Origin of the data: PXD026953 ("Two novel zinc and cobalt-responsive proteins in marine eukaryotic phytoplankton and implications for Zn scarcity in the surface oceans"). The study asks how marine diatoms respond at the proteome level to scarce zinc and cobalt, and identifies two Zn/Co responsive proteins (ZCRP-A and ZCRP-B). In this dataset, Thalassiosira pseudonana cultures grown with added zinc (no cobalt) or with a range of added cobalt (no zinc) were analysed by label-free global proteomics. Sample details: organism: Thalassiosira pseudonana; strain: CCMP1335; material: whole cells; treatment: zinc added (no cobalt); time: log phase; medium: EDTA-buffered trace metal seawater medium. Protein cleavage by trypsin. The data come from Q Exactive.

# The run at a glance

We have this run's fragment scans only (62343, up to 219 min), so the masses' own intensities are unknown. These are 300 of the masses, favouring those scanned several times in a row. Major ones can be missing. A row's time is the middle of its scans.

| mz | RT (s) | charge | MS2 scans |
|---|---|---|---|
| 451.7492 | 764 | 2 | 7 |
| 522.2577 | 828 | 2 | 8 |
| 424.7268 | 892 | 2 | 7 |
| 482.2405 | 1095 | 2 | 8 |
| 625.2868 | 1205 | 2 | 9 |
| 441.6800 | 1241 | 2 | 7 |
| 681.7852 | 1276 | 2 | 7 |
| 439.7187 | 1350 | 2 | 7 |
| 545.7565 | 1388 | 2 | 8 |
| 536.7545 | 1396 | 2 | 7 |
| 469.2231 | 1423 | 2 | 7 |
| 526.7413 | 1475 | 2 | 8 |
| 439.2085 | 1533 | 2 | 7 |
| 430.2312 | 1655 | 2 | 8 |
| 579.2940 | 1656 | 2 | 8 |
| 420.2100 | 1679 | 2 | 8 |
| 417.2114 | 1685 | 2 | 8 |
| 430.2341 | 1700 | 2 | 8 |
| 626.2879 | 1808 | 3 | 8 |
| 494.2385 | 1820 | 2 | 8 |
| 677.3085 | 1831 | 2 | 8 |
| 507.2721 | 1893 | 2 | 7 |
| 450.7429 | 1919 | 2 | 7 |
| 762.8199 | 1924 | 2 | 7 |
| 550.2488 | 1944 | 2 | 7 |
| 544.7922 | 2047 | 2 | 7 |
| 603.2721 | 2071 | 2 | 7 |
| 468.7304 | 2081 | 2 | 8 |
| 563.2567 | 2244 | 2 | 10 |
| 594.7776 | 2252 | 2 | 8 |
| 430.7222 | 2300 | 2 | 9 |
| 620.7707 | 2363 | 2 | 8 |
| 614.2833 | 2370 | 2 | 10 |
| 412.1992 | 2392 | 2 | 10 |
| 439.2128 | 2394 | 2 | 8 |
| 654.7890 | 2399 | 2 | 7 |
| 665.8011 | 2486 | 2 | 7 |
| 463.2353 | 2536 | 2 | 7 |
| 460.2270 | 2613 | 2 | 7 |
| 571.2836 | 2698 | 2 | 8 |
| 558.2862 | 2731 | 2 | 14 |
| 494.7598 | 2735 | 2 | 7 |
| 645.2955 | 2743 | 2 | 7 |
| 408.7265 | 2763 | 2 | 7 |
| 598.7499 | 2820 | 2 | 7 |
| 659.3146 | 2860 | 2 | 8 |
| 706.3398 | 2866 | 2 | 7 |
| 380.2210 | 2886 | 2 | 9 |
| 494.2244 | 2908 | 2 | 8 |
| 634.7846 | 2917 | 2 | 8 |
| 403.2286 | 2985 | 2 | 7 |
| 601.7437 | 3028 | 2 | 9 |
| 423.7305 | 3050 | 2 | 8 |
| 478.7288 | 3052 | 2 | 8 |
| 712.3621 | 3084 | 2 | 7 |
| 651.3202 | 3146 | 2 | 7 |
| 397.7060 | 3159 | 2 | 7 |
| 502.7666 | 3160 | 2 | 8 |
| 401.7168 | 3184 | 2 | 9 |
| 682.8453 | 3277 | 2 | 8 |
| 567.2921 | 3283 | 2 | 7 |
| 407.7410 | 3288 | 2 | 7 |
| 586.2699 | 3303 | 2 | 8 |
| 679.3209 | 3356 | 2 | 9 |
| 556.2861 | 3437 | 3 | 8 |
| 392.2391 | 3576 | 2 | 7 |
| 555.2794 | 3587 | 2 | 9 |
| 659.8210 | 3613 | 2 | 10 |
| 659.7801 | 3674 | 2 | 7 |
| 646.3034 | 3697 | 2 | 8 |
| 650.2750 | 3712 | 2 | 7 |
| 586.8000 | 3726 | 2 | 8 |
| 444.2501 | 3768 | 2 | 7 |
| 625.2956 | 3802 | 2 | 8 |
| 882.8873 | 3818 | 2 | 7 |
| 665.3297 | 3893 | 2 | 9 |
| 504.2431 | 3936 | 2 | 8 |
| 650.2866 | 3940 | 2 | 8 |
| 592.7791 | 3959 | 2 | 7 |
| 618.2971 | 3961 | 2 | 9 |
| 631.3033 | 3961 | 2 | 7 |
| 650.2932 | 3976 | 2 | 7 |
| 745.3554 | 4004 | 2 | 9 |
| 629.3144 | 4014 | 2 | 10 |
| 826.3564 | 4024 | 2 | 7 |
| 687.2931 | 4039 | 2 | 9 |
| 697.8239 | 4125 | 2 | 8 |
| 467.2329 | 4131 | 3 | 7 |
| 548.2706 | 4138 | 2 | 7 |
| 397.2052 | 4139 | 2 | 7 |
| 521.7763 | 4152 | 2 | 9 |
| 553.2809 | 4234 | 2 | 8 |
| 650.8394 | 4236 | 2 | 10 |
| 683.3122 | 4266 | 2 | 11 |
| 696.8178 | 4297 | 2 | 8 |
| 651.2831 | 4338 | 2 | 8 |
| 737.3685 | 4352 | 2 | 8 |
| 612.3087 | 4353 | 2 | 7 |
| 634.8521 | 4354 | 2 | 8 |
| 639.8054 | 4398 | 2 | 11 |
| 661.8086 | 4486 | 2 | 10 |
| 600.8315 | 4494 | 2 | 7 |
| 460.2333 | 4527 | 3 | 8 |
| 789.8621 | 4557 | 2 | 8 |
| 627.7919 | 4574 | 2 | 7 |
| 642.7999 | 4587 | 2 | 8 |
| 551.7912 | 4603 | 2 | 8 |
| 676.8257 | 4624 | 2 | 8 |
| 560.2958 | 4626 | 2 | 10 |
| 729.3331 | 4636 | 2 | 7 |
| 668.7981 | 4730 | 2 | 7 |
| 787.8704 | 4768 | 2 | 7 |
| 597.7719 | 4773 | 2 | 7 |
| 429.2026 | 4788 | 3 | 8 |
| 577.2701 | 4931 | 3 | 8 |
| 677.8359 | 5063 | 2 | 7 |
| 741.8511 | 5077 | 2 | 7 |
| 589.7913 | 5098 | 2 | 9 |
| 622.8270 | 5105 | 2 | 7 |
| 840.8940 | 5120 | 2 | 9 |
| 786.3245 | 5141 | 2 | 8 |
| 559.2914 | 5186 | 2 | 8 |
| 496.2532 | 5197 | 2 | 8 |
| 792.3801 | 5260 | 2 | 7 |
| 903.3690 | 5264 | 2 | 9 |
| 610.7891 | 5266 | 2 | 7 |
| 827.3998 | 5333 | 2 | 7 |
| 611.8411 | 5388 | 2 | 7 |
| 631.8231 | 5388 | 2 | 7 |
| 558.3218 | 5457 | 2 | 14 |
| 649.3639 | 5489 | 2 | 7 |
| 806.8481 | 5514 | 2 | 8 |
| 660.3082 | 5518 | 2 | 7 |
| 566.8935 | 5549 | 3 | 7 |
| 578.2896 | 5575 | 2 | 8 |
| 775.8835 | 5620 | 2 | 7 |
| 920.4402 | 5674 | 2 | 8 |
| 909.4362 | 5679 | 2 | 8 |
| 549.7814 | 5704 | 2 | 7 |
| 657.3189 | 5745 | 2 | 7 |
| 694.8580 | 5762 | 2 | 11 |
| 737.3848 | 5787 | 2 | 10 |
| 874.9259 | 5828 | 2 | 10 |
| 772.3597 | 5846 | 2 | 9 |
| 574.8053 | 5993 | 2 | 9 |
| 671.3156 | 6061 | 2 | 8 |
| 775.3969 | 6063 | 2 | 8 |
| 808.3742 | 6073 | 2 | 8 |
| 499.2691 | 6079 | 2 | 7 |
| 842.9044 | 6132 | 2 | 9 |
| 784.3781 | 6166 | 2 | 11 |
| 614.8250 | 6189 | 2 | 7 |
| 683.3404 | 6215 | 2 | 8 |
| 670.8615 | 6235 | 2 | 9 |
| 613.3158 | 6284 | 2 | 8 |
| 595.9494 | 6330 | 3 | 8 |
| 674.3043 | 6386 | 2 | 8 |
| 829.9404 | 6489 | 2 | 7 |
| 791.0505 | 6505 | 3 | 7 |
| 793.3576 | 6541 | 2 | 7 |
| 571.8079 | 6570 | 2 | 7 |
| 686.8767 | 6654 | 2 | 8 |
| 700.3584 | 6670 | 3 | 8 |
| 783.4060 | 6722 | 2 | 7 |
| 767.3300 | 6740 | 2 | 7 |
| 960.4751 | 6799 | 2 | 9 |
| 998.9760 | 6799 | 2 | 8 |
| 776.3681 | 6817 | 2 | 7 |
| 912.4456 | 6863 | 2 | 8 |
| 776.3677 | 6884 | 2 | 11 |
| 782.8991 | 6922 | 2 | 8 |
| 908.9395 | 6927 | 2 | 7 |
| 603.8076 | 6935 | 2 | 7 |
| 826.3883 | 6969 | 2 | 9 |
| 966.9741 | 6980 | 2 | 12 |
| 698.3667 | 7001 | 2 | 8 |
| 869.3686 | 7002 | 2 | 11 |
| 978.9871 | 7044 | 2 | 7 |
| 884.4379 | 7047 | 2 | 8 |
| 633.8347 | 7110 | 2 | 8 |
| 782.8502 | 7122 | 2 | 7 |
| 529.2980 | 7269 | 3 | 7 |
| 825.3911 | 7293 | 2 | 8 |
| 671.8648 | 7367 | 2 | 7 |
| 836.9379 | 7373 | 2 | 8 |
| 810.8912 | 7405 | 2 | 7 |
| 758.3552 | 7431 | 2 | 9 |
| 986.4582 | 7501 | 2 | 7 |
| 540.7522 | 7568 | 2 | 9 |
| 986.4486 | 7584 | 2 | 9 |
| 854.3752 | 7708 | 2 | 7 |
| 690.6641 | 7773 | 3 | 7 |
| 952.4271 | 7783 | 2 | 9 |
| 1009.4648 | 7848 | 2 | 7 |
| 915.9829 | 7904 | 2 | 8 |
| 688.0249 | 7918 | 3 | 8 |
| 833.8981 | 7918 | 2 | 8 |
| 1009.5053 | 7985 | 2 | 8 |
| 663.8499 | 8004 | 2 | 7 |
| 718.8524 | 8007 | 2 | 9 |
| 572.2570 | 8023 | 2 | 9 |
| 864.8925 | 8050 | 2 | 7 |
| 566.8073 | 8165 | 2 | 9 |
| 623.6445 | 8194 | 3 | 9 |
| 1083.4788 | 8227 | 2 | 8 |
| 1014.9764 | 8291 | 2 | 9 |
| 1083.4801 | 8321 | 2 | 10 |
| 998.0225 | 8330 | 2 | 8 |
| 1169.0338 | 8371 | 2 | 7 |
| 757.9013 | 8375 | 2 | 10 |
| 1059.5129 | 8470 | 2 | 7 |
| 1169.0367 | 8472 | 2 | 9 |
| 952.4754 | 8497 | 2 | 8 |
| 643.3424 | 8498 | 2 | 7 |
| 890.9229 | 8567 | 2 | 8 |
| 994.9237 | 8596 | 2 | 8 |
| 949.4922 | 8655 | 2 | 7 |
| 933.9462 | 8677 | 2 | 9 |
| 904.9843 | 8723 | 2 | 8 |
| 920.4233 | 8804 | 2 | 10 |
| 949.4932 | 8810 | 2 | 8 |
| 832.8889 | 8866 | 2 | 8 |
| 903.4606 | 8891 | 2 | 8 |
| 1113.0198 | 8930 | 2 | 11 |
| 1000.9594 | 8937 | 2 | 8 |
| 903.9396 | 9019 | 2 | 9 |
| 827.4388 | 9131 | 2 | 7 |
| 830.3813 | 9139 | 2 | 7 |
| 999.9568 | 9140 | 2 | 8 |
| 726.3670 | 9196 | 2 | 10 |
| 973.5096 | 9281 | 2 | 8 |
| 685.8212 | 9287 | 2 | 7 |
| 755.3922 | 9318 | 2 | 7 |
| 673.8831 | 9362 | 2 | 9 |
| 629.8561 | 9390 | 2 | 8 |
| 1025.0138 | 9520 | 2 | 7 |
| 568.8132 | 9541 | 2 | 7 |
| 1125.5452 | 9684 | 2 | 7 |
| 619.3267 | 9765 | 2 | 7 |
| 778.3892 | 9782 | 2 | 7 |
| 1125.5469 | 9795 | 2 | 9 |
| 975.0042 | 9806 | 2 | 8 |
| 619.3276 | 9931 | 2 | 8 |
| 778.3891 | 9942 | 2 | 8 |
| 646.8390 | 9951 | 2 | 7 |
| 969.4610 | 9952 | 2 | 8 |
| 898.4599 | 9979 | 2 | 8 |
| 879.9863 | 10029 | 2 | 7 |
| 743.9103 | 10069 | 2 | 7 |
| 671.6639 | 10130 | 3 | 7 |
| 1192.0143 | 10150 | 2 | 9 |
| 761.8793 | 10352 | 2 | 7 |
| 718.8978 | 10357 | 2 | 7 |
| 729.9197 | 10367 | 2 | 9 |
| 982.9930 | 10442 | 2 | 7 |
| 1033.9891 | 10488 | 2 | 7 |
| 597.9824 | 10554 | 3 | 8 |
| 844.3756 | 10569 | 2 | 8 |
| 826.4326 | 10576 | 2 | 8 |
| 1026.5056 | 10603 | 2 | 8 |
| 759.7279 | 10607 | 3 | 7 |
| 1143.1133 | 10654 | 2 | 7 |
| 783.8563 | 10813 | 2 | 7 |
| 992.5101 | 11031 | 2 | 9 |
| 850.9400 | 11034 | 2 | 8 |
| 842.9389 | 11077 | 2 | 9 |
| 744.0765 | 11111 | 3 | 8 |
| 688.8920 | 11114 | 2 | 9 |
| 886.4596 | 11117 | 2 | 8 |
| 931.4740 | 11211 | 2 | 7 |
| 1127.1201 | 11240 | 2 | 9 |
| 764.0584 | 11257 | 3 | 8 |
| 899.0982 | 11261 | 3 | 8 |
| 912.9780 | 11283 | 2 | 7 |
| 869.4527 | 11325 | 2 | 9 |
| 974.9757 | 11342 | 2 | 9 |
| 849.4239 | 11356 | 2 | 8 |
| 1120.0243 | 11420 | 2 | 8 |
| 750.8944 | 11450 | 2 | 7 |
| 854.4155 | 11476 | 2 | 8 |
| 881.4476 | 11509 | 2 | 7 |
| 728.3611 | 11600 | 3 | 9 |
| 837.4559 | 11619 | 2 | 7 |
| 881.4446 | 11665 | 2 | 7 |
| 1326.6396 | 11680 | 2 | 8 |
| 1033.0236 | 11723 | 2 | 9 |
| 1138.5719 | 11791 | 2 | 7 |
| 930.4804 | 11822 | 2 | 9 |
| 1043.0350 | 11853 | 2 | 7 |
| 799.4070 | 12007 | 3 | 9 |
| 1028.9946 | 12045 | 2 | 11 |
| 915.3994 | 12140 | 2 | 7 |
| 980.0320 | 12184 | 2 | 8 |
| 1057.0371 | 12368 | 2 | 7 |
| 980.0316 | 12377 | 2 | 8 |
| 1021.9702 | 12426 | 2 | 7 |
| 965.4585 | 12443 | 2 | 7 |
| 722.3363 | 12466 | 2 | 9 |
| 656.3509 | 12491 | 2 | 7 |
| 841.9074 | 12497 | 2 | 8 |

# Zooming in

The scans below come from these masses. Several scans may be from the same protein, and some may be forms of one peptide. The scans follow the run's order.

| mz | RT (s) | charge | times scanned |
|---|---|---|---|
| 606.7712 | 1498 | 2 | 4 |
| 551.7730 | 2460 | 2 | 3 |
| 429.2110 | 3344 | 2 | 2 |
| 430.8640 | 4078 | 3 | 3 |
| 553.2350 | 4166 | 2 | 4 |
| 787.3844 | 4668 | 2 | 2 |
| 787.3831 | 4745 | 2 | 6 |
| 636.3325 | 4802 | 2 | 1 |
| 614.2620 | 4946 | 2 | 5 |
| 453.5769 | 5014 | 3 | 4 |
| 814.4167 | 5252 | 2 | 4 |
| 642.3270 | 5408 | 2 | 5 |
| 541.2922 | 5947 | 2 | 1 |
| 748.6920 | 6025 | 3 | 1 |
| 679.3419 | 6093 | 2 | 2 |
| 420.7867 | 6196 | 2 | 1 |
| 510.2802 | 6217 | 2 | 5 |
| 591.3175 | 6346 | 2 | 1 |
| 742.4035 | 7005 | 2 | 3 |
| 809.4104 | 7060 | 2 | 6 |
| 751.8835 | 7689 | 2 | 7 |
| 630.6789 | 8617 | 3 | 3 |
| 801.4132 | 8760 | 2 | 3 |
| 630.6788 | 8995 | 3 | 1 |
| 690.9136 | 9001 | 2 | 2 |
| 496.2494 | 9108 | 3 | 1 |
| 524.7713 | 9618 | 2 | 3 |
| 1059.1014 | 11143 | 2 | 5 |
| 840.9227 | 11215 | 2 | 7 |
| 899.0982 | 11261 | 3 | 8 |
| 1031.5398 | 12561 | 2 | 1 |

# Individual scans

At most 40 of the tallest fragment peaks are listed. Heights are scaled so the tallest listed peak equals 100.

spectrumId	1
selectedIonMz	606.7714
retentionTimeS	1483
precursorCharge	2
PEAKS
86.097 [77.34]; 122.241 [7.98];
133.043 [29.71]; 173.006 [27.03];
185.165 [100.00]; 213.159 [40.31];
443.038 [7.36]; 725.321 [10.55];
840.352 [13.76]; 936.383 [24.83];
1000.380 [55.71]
Likeliest peptide: IVC(cam)DNTM(ox)TSR
Chance of being right: 0.90
Assigned peaks:
185.165,a2
86.097,immonium L/I
1000.380,y8
213.159,b2
133.043,immonium C(cam)
936.383,y8-CH4SO
840.352,y7
725.321,y6

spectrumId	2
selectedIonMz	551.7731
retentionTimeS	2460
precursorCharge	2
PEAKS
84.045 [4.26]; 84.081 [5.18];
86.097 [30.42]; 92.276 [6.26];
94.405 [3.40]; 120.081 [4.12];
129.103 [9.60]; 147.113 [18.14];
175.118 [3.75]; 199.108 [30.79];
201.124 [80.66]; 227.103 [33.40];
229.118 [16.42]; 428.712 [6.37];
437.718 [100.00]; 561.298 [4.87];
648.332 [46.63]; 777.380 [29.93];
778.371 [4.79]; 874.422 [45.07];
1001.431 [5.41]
Likeliest peptide: DLPESSNGGVK
Chance of being right: 0.99
Assigned peaks:
437.718,y9^2
201.124,a2
648.332,y7
874.422,y9
227.103,int. PE
199.108,int. PE-CO
86.097,immonium L/I
777.380,y8
147.113,y1
229.118,b2
129.103,y1-H2O
428.712,y9-H2O^2
84.081,immonium K-NH3
561.298,y6
84.045,immonium E-H2O

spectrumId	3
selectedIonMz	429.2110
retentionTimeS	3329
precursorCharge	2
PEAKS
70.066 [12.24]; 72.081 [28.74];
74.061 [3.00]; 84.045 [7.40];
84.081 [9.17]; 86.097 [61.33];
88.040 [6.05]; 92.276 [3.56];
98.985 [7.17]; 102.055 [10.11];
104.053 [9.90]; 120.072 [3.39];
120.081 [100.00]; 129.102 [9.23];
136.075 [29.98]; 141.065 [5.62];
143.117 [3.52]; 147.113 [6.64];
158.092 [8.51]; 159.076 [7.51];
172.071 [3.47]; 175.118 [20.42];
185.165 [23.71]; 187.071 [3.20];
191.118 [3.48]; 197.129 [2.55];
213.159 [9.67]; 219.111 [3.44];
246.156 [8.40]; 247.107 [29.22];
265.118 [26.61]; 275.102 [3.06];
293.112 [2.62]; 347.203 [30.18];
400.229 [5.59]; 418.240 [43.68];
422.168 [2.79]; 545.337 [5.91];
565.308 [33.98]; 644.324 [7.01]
Likeliest peptide: EYFATAR
Chance of being right: 0.99
Assigned peaks:
120.081,immonium F
418.240,y4
565.308,y5
347.203,y3
136.075,immonium Y
265.118,a2
175.118,y1
102.055,a1
158.092,y1-NH3
246.156,y2
84.045,immonium E-H2O
400.229,y4-H2O
191.118,int. FA-CO
219.111,int. FA
275.102,b2-H2O
74.061,immonium T
422.168,b3-H2O
293.112,b2

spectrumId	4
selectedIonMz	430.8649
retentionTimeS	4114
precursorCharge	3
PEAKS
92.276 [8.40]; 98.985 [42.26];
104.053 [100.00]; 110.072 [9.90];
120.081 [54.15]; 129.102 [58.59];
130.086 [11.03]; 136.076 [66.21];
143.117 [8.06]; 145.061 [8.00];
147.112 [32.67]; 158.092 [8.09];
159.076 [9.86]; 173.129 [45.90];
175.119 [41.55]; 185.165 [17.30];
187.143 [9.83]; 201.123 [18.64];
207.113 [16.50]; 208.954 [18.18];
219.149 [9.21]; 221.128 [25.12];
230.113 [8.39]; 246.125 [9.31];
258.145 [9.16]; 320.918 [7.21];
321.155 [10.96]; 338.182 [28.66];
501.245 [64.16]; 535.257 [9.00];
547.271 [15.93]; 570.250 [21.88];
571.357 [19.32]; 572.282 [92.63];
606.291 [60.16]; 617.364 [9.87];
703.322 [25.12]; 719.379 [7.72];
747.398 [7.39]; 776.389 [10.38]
Likeliest peptide: GKDDATMAYYR
Chance of being right: 0.99
Assigned peaks:
104.053,immonium M
572.282,y4
136.076,immonium Y
501.245,y3
175.119,y1
338.182,y2
703.322,y5
570.250,b6-H2O
321.155,y2-NH3
158.092,y1-NH3

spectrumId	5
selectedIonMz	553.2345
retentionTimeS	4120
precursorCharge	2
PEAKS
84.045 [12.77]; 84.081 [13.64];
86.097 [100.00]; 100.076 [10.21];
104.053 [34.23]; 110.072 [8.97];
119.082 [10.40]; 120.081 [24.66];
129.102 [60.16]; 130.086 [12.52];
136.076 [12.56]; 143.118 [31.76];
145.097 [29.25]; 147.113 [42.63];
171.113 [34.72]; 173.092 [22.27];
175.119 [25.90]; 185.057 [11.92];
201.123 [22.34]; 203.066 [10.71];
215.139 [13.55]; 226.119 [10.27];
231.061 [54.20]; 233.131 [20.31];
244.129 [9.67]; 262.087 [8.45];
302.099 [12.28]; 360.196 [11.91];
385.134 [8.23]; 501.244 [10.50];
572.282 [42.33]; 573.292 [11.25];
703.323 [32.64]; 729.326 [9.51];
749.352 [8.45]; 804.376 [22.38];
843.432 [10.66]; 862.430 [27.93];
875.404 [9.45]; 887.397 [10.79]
Compared with scan 4, the neutral mass is about 185.12 Da lighter. The peaks in common include scan 4's y1, y3, y4 and y5.
Likeliest peptide: DDATMAYYR
Chance of being right: 0.99
Assigned peaks:
231.061,b2
572.282,y4
104.053,immonium M
703.323,y5
175.119,y1
804.376,y6
136.076,immonium Y
302.099,b3
203.066,a2
501.244,y3
875.404,y7
385.134,b4-H2O

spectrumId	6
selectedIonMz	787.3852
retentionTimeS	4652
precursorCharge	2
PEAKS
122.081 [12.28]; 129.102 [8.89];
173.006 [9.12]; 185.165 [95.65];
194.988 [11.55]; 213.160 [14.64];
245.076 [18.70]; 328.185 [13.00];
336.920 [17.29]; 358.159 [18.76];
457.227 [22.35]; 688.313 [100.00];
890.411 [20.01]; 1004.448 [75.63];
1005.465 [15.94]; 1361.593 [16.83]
Likeliest peptide: LVDEINTTPEEDAK
Chance of being right: 0.90
Assigned peaks:
688.313,y6
185.165,a2
1004.448,y9
457.227,b4
890.411,y8
358.159,int. DEI
245.076,int. DE
1361.593,y12
213.160,b2
328.185,b3
129.102,y1-H2O

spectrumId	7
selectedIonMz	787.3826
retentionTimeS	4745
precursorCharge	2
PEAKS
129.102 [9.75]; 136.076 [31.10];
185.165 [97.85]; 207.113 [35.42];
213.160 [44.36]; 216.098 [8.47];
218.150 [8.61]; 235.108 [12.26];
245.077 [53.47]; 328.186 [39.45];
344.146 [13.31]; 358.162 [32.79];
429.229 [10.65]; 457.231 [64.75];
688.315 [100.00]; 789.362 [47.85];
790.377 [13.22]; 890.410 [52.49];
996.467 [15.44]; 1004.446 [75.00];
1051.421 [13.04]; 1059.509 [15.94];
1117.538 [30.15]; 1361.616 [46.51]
Same precursor as scan 6, but 2 min later. Shared peaks include that scan's b2, b3, b4, y6, y8, y9 and y12.
Likeliest peptide: LVDEINTTPEEDAK
Chance of being right: 0.99
Assigned peaks:
688.315,y6
185.165,a2
1004.446,y9
457.231,b4
245.077,int. DE
890.410,y8
789.362,y7
1361.616,y12
213.160,b2
328.186,b3
358.162,int. DEI
1117.538,y10
344.146,int. VDE
129.102,y1-H2O
218.150,y2
216.098,int. NT

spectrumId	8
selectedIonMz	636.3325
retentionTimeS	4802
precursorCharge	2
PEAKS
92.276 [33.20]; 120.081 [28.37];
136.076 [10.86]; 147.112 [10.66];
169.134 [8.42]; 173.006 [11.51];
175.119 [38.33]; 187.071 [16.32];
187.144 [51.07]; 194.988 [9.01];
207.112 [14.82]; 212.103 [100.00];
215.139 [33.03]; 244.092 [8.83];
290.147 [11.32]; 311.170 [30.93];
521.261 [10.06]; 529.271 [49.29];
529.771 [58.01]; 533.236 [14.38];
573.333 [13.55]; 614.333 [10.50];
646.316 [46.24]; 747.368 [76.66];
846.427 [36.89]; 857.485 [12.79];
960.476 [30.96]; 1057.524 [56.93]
Likeliest peptide: LTPNVTLNEDR
Chance of being right: 0.99
Assigned peaks:
212.103,int. PN
747.368,y6
529.771,y9^2 isotope
1057.524,y9
187.144,a2
529.271,y9^2
646.316,y5
175.119,y1
846.427,y7
215.139,b2
960.476,y8
311.170,int. PNV
533.236,y4
290.147,y2
244.092,int. NE

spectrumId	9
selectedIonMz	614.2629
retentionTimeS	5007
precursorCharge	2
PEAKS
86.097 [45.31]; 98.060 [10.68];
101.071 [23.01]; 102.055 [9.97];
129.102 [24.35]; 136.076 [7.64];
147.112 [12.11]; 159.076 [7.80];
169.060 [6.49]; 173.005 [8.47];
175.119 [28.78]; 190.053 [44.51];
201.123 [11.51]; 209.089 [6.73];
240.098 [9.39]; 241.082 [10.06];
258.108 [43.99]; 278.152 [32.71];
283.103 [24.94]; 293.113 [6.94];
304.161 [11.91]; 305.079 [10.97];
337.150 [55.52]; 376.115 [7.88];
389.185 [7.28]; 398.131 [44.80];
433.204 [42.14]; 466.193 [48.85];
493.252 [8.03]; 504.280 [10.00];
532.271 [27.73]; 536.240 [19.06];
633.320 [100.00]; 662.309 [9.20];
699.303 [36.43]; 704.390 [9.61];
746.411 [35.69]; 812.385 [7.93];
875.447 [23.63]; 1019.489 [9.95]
Likeliest peptide: EGNDLYEEMK
Chance of being right: 0.99
Assigned peaks:
86.097,immonium L/I
398.131,b4-H2O
699.303,y5
278.152,y2
283.103,b3-H2O
129.102,y1-H2O
536.240,y4
147.112,y1
102.055,a1
812.385,y6
159.076,a2
136.076,immonium Y
389.185,y3-H2O
169.060,b2-H2O

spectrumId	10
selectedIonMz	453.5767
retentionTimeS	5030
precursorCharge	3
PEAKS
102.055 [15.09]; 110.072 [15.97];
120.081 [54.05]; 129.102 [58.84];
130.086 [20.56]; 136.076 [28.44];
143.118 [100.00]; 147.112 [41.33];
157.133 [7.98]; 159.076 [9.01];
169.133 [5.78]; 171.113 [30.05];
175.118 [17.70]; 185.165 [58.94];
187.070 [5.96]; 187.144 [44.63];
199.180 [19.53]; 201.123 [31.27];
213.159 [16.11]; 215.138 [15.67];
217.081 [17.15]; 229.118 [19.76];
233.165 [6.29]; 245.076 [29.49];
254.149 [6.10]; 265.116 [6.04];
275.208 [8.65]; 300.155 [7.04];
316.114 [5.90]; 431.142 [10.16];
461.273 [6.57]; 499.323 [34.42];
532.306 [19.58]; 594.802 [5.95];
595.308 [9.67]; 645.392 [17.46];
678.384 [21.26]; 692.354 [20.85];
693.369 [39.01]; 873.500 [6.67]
Likeliest peptide: AVDEADLLAADKK
Chance of being right: 0.99
Assigned peaks:
143.118,a2
129.102,y1-H2O
147.112,y1
171.113,b2
130.086,y1-NH3
532.306,y5
645.392,y6
102.055,immonium E
431.142,int. DEAD
275.208,y2
300.155,int. ADL
873.500,y8
461.273,y4
594.802,y11^2
316.114,int. DEA

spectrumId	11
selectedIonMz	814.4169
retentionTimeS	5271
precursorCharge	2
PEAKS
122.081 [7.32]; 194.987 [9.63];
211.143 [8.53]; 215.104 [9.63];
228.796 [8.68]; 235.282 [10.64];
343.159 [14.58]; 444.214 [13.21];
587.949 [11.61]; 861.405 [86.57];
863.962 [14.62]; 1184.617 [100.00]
Likeliest peptide: VDQTPLIPTESGTGGR
Chance of being right: 0.90
Assigned peaks:
1184.617,y12
861.405,y9
343.159,b3
444.214,b4
215.104,b2
211.143,int. PL

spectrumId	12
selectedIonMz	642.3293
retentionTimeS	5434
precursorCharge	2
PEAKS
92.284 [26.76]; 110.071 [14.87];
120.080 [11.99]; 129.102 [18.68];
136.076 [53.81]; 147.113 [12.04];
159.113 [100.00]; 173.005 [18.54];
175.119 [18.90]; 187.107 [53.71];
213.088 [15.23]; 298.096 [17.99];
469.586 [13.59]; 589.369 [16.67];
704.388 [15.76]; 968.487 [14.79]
Likeliest peptide: SVETYDVTTIR
Chance of being right: 0.99
Assigned peaks:
159.113,a2
136.076,immonium Y
187.107,b2
175.119,y1
589.369,y5
704.388,y6
968.487,y8

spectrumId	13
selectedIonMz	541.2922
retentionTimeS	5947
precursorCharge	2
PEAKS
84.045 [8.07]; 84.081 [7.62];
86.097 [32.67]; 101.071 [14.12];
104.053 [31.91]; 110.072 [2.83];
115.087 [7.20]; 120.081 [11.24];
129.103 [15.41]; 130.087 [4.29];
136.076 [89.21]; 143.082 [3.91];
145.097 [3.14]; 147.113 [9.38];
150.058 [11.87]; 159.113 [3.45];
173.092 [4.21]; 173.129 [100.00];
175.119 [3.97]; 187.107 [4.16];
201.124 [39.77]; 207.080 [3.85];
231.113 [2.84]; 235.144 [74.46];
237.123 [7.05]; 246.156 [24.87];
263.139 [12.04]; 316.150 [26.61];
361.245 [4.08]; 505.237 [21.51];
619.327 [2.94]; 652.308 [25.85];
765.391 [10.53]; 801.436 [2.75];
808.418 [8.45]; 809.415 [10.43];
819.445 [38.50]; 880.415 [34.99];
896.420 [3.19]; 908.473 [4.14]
Likeliest peptide: YVSLEETIK
Chance of being right: 0.99
Assigned peaks:
136.076,immonium Y
235.144,a2
819.445,y7
86.097,immonium L/I
129.103,y1-H2O
263.139,b2
147.113,y1
84.045,immonium E-H2O
84.081,immonium K-NH3
130.087,y1-NH3
361.245,y3
619.327,y5
801.436,y7-H2O

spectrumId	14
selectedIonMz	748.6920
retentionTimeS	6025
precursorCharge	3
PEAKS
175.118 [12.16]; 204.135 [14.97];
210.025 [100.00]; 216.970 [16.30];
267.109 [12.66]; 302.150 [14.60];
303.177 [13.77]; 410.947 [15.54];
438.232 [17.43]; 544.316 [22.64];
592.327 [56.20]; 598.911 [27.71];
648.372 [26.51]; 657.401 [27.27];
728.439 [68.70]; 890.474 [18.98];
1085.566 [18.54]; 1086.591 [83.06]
Likeliest peptide: EHGITGNGTYEGDNAALQLQR
Chance of being right: 0.90
Assigned peaks:
728.439,y6
657.401,y5
544.316,y4
1085.566,y10
303.177,y2
267.109,b2
175.118,y1

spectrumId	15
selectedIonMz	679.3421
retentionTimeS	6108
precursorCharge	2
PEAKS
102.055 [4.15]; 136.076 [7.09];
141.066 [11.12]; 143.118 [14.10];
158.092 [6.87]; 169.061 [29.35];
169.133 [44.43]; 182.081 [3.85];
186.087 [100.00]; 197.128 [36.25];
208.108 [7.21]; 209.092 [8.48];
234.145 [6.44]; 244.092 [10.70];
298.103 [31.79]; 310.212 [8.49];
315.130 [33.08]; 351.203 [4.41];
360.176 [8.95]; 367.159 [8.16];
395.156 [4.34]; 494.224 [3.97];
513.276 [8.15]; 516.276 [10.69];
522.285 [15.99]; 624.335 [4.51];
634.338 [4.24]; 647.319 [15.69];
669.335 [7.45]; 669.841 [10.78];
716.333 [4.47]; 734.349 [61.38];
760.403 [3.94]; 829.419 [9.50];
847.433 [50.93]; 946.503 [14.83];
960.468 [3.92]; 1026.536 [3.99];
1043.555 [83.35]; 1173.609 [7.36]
Likeliest peptide: ANEPVLSM(ox)RPID
Chance of being right: 0.90
Other candidates: ANEPVLSMRP(ox)ID (prob. 0.10)
Positional isomers that this scan does not fully resolve.
Assigned peaks, taking the likeliest candidate:
186.087,b2
1043.555,y9
734.349,y6
847.433,y7
169.133,int. PV-CO
197.128,int. PV
315.130,b3
298.103,b3-NH3
169.061,b2-NH3
522.285,y9^2
647.319,y5
946.503,y8
244.092,int. NE
829.419,y7-H2O
310.212,int. PVL
513.276,y9-H2O^2
158.092,a2
624.335,b6
716.333,y6-H2O
395.156,b4-NH3
102.055,immonium E
1026.536,y9-NH3
494.224,b5-NH3

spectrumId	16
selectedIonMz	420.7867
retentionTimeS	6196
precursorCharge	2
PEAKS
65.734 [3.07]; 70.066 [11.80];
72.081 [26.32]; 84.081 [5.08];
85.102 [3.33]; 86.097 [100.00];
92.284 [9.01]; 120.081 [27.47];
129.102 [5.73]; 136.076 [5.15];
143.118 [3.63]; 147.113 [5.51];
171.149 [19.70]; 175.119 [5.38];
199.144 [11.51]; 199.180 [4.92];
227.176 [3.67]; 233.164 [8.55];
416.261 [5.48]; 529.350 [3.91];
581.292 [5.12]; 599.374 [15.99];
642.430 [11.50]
Likeliest peptide: VVIILAGR
Chance of being right: 0.98
Assigned peaks:
86.097,immonium L/I
72.081,immonium V
171.149,a2
199.144,b2
642.430,y6
416.261,y4
175.119,y1
199.180,int. II-CO
529.350,y5
227.176,int. II

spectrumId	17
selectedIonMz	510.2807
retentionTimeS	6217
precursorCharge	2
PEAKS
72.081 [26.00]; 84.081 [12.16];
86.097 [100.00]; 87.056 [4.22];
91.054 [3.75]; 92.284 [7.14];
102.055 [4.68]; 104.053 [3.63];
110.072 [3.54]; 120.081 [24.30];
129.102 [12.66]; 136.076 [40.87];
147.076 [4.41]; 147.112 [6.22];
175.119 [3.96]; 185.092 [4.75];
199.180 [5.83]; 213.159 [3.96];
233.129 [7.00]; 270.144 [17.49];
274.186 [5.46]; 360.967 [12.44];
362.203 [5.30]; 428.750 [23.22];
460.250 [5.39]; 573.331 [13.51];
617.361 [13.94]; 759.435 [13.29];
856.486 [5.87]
Likeliest peptide: YPSVLGEVR
Chance of being right: 0.99
Assigned peaks:
86.097,immonium L/I
136.076,immonium Y
72.081,immonium V
428.750,y8^2
573.331,y5
759.435,y7
233.129,a2
856.486,y8
274.186,y2
460.250,y4
185.092,int. PS
102.055,immonium E
175.119,y1
213.159,int. VL

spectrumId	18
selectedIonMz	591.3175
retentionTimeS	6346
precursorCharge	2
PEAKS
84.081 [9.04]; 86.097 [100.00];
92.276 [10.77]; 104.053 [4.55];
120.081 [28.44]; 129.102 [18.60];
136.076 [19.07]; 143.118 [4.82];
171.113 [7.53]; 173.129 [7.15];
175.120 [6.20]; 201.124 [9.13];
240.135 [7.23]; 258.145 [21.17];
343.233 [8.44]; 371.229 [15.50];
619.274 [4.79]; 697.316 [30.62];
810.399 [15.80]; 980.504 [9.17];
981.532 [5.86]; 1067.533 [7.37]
Likeliest peptide: unassigned
A peptide near this m/z would explain some peaks: ISGLIYEETR, charge 2, m/z 590.81; its peaks: y1 175.120, b2 201.124, b3 258.145, b4 371.229, y5 697.316, y6 810.399, y8 980.504, y9 1067.533

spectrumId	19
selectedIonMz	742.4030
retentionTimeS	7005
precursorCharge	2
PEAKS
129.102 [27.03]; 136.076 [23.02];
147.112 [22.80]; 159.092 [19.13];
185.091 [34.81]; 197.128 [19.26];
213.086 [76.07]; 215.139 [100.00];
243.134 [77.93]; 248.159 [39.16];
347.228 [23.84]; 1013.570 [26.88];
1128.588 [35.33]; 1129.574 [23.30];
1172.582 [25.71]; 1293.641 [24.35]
Likeliest peptide: EILDGDNGPILVTK
Chance of being right: 0.90
Assigned peaks:
215.139,a2
243.134,b2
248.159,y2
1128.588,y11
129.102,y1-H2O
1013.570,y10
347.228,y3
147.112,y1

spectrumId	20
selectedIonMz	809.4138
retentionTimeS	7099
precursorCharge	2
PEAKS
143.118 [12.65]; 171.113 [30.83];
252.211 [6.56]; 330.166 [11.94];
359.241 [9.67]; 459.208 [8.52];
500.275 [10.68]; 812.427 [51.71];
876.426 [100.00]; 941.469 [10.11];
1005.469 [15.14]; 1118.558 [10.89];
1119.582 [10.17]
Likeliest peptide: AVLTDLEPGTM(ox)DAIR
Chance of being right: 0.20
Other candidates: AVLTDLEP(ox)GTMDAIR (prob. 0.20); other (prob. 0.60)
Positional isomers that this scan does not fully resolve.
Assigned peaks, taking the likeliest candidate:
876.426,y8
812.427,y8-CH4SO
171.113,b2
1005.469,y9
143.118,a2
330.166,int. LTD
1118.558,y10
500.275,b5
941.469,y9-CH4SO
359.241,y3
459.208,int. TDLE

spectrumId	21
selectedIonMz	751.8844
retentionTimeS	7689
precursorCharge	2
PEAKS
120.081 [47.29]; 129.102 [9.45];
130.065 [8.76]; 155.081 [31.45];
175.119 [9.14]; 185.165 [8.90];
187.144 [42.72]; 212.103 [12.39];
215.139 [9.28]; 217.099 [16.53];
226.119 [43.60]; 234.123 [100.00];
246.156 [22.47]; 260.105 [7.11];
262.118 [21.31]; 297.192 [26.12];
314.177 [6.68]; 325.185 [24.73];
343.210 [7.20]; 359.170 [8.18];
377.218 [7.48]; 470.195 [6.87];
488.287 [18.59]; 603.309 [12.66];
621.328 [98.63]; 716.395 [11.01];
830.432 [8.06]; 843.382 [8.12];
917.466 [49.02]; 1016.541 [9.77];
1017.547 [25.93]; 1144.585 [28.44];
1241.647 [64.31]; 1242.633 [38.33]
Likeliest peptide: NFPGAVSNIDLEAR
Chance of being right: 0.99
Assigned peaks:
234.123,a2
621.328,y12^2
1241.647,y12
917.466,y8
120.081,immonium F
226.119,int. PGA
155.081,int. PG
1144.585,y11
325.185,int. PGAV
246.156,y2
262.118,b2
488.287,y4
603.309,y5
716.395,y6
1016.541,y9
175.119,y1
359.170,b3
830.432,y7

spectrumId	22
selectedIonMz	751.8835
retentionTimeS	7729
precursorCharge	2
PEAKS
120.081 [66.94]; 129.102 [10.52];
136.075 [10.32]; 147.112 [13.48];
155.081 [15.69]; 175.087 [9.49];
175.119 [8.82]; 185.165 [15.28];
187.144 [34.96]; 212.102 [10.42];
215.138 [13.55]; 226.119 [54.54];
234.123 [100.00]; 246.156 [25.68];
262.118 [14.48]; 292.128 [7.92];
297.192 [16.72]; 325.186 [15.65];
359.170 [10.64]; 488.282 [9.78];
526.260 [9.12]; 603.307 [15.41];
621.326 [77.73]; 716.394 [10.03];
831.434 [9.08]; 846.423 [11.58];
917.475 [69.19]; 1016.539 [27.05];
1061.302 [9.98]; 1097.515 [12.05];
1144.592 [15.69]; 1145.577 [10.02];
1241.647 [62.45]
The same precursor as scan 21. Recurring here: scan 21's y4, y5, y6, y8, y9, y11, y12 and y12^2.
Likeliest peptide: NFPGAVSNIDLEAR
Chance of being right: 0.99
Assigned peaks:
234.123,a2
621.326,y12^2
917.475,y8
120.081,immonium F
1241.647,y12
226.119,int. PGA
1016.539,y9
246.156,y2
155.081,int. PG
1144.592,y11
325.186,int. PGAV
603.307,y5
262.118,b2
359.170,b3
716.394,y6
488.282,y4
526.260,int. PGAVSN
175.119,y1

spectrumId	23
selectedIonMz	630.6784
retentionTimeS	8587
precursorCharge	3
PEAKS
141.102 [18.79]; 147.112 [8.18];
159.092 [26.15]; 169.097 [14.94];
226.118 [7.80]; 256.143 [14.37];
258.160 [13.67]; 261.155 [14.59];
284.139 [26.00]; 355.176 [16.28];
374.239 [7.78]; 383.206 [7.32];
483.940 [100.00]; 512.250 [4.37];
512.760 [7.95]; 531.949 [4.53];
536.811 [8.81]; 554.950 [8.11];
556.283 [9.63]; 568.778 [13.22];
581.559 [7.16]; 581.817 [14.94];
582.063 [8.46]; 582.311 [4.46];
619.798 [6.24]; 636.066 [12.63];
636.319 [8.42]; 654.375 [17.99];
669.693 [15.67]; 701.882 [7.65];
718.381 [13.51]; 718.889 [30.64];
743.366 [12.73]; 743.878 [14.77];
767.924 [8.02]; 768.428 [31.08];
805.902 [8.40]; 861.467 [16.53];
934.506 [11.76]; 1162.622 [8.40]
Likeliest peptide: APWVEPLRGPNGLD(me)INK
Chance of being right: 0.25
Other candidates: APWVEPLR(me)GPNGLDINK (prob. 0.10); other (prob. 0.65)
Positional isomers that this scan does not fully resolve.
Assigned peaks, taking the likeliest candidate:
768.428,y14^2
718.889,y13^2
159.092,immonium W
141.102,a2
654.375,y12^2
861.467,y15^2
355.176,b3
169.097,b2
261.155,y2
147.112,y1
374.239,y3
383.206,int. PWV
512.250,int. PWVE

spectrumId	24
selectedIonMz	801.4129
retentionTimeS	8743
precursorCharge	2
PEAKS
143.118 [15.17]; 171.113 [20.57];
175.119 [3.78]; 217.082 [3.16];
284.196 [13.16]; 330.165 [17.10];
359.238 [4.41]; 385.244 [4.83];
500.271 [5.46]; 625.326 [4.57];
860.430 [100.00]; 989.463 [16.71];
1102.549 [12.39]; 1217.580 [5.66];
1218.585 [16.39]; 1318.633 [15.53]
Likeliest peptide: AVLTDLEPGTMDAIR
Chance of being right: 0.99
Assigned peaks:
860.430,y8
171.113,b2
330.165,int. LTD
989.463,y9
1318.633,y12
143.118,a2
284.196,b3
1102.549,y10
1217.580,y11
500.271,b5
385.244,b4
359.238,y3
175.119,y1
217.082,int. TD

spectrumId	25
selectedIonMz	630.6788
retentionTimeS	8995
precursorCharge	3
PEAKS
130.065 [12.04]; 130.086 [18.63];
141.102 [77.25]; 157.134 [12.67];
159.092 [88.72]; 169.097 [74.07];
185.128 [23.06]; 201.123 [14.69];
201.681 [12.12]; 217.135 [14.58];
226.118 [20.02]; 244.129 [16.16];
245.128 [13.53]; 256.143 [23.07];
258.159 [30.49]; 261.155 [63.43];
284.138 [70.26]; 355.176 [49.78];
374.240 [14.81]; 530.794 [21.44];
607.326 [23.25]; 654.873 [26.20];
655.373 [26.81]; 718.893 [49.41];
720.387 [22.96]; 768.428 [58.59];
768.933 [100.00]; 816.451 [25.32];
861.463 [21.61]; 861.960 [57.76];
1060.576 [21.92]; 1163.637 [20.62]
Likeliest peptide: APWVEPLRGPNGLD(me)INK
Chance of being right: 0.20
Other candidates: APWVE(me)PLRGPNGLDINK (prob. 0.10); APWVEPLR(me)GPNGLDINK (prob. 0.05); other (prob. 0.65)
Positional isomers that this scan does not fully resolve.
Assigned peaks, taking the likeliest candidate:
768.933,y14^2 isotope
159.092,immonium W
141.102,a2
169.097,b2
284.138,int. PW
261.155,y2
768.428,y14^2
355.176,b3
718.893,y13^2
655.373,y6-H2O
256.143,int. PW-CO
861.463,y15^2
130.086,y1-NH3
244.129,y2-NH3
374.240,y3

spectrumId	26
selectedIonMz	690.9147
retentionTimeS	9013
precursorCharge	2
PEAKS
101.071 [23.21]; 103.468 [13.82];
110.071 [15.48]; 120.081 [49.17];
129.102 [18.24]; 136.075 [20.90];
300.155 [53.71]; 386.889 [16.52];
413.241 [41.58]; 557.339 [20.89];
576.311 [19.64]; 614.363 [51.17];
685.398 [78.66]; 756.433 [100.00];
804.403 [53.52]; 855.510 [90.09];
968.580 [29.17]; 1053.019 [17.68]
Likeliest peptide: EGLLLVAAGPSVVR
Chance of being right: 0.99
Assigned peaks:
756.433,y8
855.510,y9
685.398,y7
300.155,b3
614.363,y6
413.241,b4
968.580,y10
557.339,y5

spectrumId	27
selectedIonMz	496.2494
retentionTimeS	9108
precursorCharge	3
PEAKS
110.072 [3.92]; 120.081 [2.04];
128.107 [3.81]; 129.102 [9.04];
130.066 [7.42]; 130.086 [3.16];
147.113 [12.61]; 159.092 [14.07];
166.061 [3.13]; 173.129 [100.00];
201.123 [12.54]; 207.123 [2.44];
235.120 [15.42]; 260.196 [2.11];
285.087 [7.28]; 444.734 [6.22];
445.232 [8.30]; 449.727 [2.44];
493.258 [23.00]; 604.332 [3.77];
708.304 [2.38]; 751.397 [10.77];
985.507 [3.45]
Likeliest peptide: no reliable match

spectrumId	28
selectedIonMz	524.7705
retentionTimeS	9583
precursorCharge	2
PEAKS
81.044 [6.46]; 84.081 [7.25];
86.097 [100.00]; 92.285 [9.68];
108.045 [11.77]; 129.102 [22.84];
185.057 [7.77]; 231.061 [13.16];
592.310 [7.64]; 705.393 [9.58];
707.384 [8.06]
Likeliest peptide: DDLLNSLMK
Chance of being right: 0.90
Assigned peaks:
86.097,immonium L/I
129.102,y1-H2O
231.061,b2
705.393,y6
592.310,y5
84.081,immonium K-NH3

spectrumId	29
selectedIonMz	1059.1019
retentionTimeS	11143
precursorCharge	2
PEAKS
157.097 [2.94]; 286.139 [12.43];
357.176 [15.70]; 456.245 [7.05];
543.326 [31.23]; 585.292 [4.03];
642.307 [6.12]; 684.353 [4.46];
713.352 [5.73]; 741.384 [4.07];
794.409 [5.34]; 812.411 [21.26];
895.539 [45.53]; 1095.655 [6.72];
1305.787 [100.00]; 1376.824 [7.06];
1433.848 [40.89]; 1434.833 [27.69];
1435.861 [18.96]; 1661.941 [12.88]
Likeliest peptide: GVEAVDLGAPITVPVGVPTLGR
Chance of being right: 0.90
Assigned peaks:
1305.787,y13
895.539,y9
1433.848,y15
543.326,y5
812.411,b9
357.176,b4
1661.941,y17
286.139,b3
1376.824,y14
456.245,b5
1095.655,y11
794.409,b9-H2O
684.353,b7
741.384,b8
157.097,b2

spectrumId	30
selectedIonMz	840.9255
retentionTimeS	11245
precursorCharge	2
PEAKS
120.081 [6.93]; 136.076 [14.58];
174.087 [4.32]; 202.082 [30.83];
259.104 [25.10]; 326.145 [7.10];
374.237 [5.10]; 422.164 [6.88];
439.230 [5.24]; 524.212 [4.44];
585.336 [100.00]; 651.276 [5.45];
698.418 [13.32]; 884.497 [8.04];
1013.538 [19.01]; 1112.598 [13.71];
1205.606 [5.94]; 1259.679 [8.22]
Likeliest peptide: NSGYFVEWIPNNLK
Chance of being right: 0.99
Assigned peaks:
585.336,y5
202.082,b2
259.104,b3
1013.538,y8
136.076,immonium Y
1112.598,y9
698.418,y6
1259.679,y10
884.497,y7
326.145,int. PNN
120.081,immonium F
422.164,b4
651.276,b6-NH3
439.230,int. IPNN
374.237,y3
174.087,a2

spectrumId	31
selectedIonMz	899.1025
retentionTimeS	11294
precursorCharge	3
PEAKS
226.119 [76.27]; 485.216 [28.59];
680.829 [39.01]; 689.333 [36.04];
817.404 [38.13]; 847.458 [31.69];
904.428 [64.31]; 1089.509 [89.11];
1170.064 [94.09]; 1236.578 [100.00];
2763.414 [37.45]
Likeliest peptide: AGPMGAVFRPDNFVFGQSGAGNNWAK
Chance of being right: 0.90
Assigned peaks:
1236.578,y12
1170.064,y22^2
1089.509,y11
226.119,b3
904.428,y9
680.829,b13^2
817.404,y8
689.333,y6
485.216,b6

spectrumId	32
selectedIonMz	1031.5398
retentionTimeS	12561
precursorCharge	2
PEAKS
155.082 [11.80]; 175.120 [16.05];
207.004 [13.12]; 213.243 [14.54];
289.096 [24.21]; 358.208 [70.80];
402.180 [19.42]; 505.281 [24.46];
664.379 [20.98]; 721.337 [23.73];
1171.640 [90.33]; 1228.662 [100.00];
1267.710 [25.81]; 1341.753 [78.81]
Likeliest peptide: GYVC(cam)QIIGPVLDIEFPGGK
Chance of being right: 0.90
Assigned peaks:
1228.662,y12
1171.640,y11
1341.753,y13
358.208,y4
505.281,y5
289.096,int. C(cam)Q
721.337,b6
402.180,int. C(cam)QI
155.082,int. GP

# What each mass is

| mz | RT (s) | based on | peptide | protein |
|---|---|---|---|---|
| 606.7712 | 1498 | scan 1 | IVC(cam)DNTM(ox)TSR | V-type h-ATPase subunit (B8C6R8) |
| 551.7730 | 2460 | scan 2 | DLPESSNGGVK | V-type h-ATPase subunit (B8C6R8) |
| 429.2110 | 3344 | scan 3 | EYFATAR | acetylornithine transaminase (B8CGH5) |
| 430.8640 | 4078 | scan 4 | GKDDATMAYYR | FCP3 |
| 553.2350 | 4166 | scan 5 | DDATMAYYR | FCP3 |
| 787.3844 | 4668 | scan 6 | LVDEINTTPEEDAK | acetylornithine transaminase (B8CGH5) |
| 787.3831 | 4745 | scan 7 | LVDEINTTPEEDAK | acetylornithine transaminase (B8CGH5) |
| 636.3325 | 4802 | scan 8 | LTPNVTLNEDR | V-type h-ATPase subunit (B8C6R8) |
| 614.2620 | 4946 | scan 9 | EGNDLYEEMK | atpB |
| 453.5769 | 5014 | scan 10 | AVDEADLLAADKK | Rpl27 |
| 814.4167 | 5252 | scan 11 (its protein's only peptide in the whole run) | VDQTPLIPTESGTGGR | Uncharacterized protein (B8CCK8) (rests on one peptide) |
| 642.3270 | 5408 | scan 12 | SVETYDVTTIR | ANS1 |
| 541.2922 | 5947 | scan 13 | YVSLEETIK | atpB |
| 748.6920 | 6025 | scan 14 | EHGITGNGTYEGDNAALQLQR | TUB3 |
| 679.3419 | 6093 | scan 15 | ANEPVLSM(ox)RPID (site uncertain) | psbC |
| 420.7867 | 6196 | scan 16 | VVIILAGR | Rpl27 |
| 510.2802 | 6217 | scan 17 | YPSVLGEVR | acetylornithine transaminase (B8CGH5) |
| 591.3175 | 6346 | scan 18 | unknown | - |
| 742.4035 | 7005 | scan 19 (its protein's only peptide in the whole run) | EILDGDNGPILVTK | Rieske domain-containing protein (B8BV16) (rests on one peptide) |
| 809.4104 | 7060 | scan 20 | AVLTDLEPGTM(ox)DAIR (only a guess) | TUB3, if the peptide is right |
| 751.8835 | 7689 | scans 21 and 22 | NFPGAVSNIDLEAR | Limiting CO2-inducible protein B/C beta carbonyic anhydrase domain-containing protein (B8LE17) |
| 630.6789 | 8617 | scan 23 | APWVEPLRGPNGLD(me)INK (only a guess) | psbC, if the peptide is right |
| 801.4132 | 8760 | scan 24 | AVLTDLEPGTMDAIR | TUB3 |
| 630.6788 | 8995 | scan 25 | APWVEPLRGPNGLD(me)INK (only a guess) | psbC, if the peptide is right |
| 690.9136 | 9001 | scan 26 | EGLLLVAAGPSVVR | acetylornithine transaminase (B8CGH5) |
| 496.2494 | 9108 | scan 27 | unknown | - |
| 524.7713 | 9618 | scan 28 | DDLLNSLMK | V-type h-ATPase subunit (B8C6R8) |
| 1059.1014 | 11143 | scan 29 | GVEAVDLGAPITVPVGVPTLGR | atpB |
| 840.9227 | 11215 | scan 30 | NSGYFVEWIPNNLK | TUB3 |
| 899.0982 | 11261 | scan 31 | AGPMGAVFRPDNFVFGQSGAGNNWAK | TUB3 |
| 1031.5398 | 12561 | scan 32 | GYVC(cam)QIIGPVLDIEFPGGK | atpB |

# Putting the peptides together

- Scans 1, 2, 8 and 28: 4 peptides of V-type h-ATPase subunit (THAPSDRAFT_29117, B8C6R8, Thalassiosira pseudonana). These scans cover residues 74-82, 152-162, 165-175 and 183-192 of its 212 residues.
- Scans 3, 6, 7, 17 and 26: 4 peptides of acetylornithine transaminase (THAPSDRAFT_270136, B8CGH5, Thalassiosira pseudonana). These scans cover residues 240-253, 280-286, 402-410 and 438-451 of its 479 residues.
- Scans 4 and 5: 2 peptides of Pt17531-like protein (FCP3, B8CEQ3, Thalassiosira pseudonana). These scans cover residues 55-65 of its 196 residues.
- Scans 9, 13, 29 and 32: 4 peptides of ATP synthase subunit beta, chloroplastic (atpB, A0T0R6, Thalassiosira pseudonana). These scans cover residues 8-26, 71-92, 191-200 and 431-439 of its 474 residues.
- Scans 10 and 16: 2 peptides of 60S subunit ribosomal protein L27 (Rpl27, B8CDJ9, Thalassiosira pseudonana). These scans cover residues 9-16 and 94-106 of its 145 residues.
- Scans 14, 24, 30 and 31: 4 peptides of Tubulin beta chain (TUB3, B8BRR6, Thalassiosira pseudonana). These scans cover residues 27-47, 64-104 and 338-351 of its 449 residues. Scan 20 may belong here too.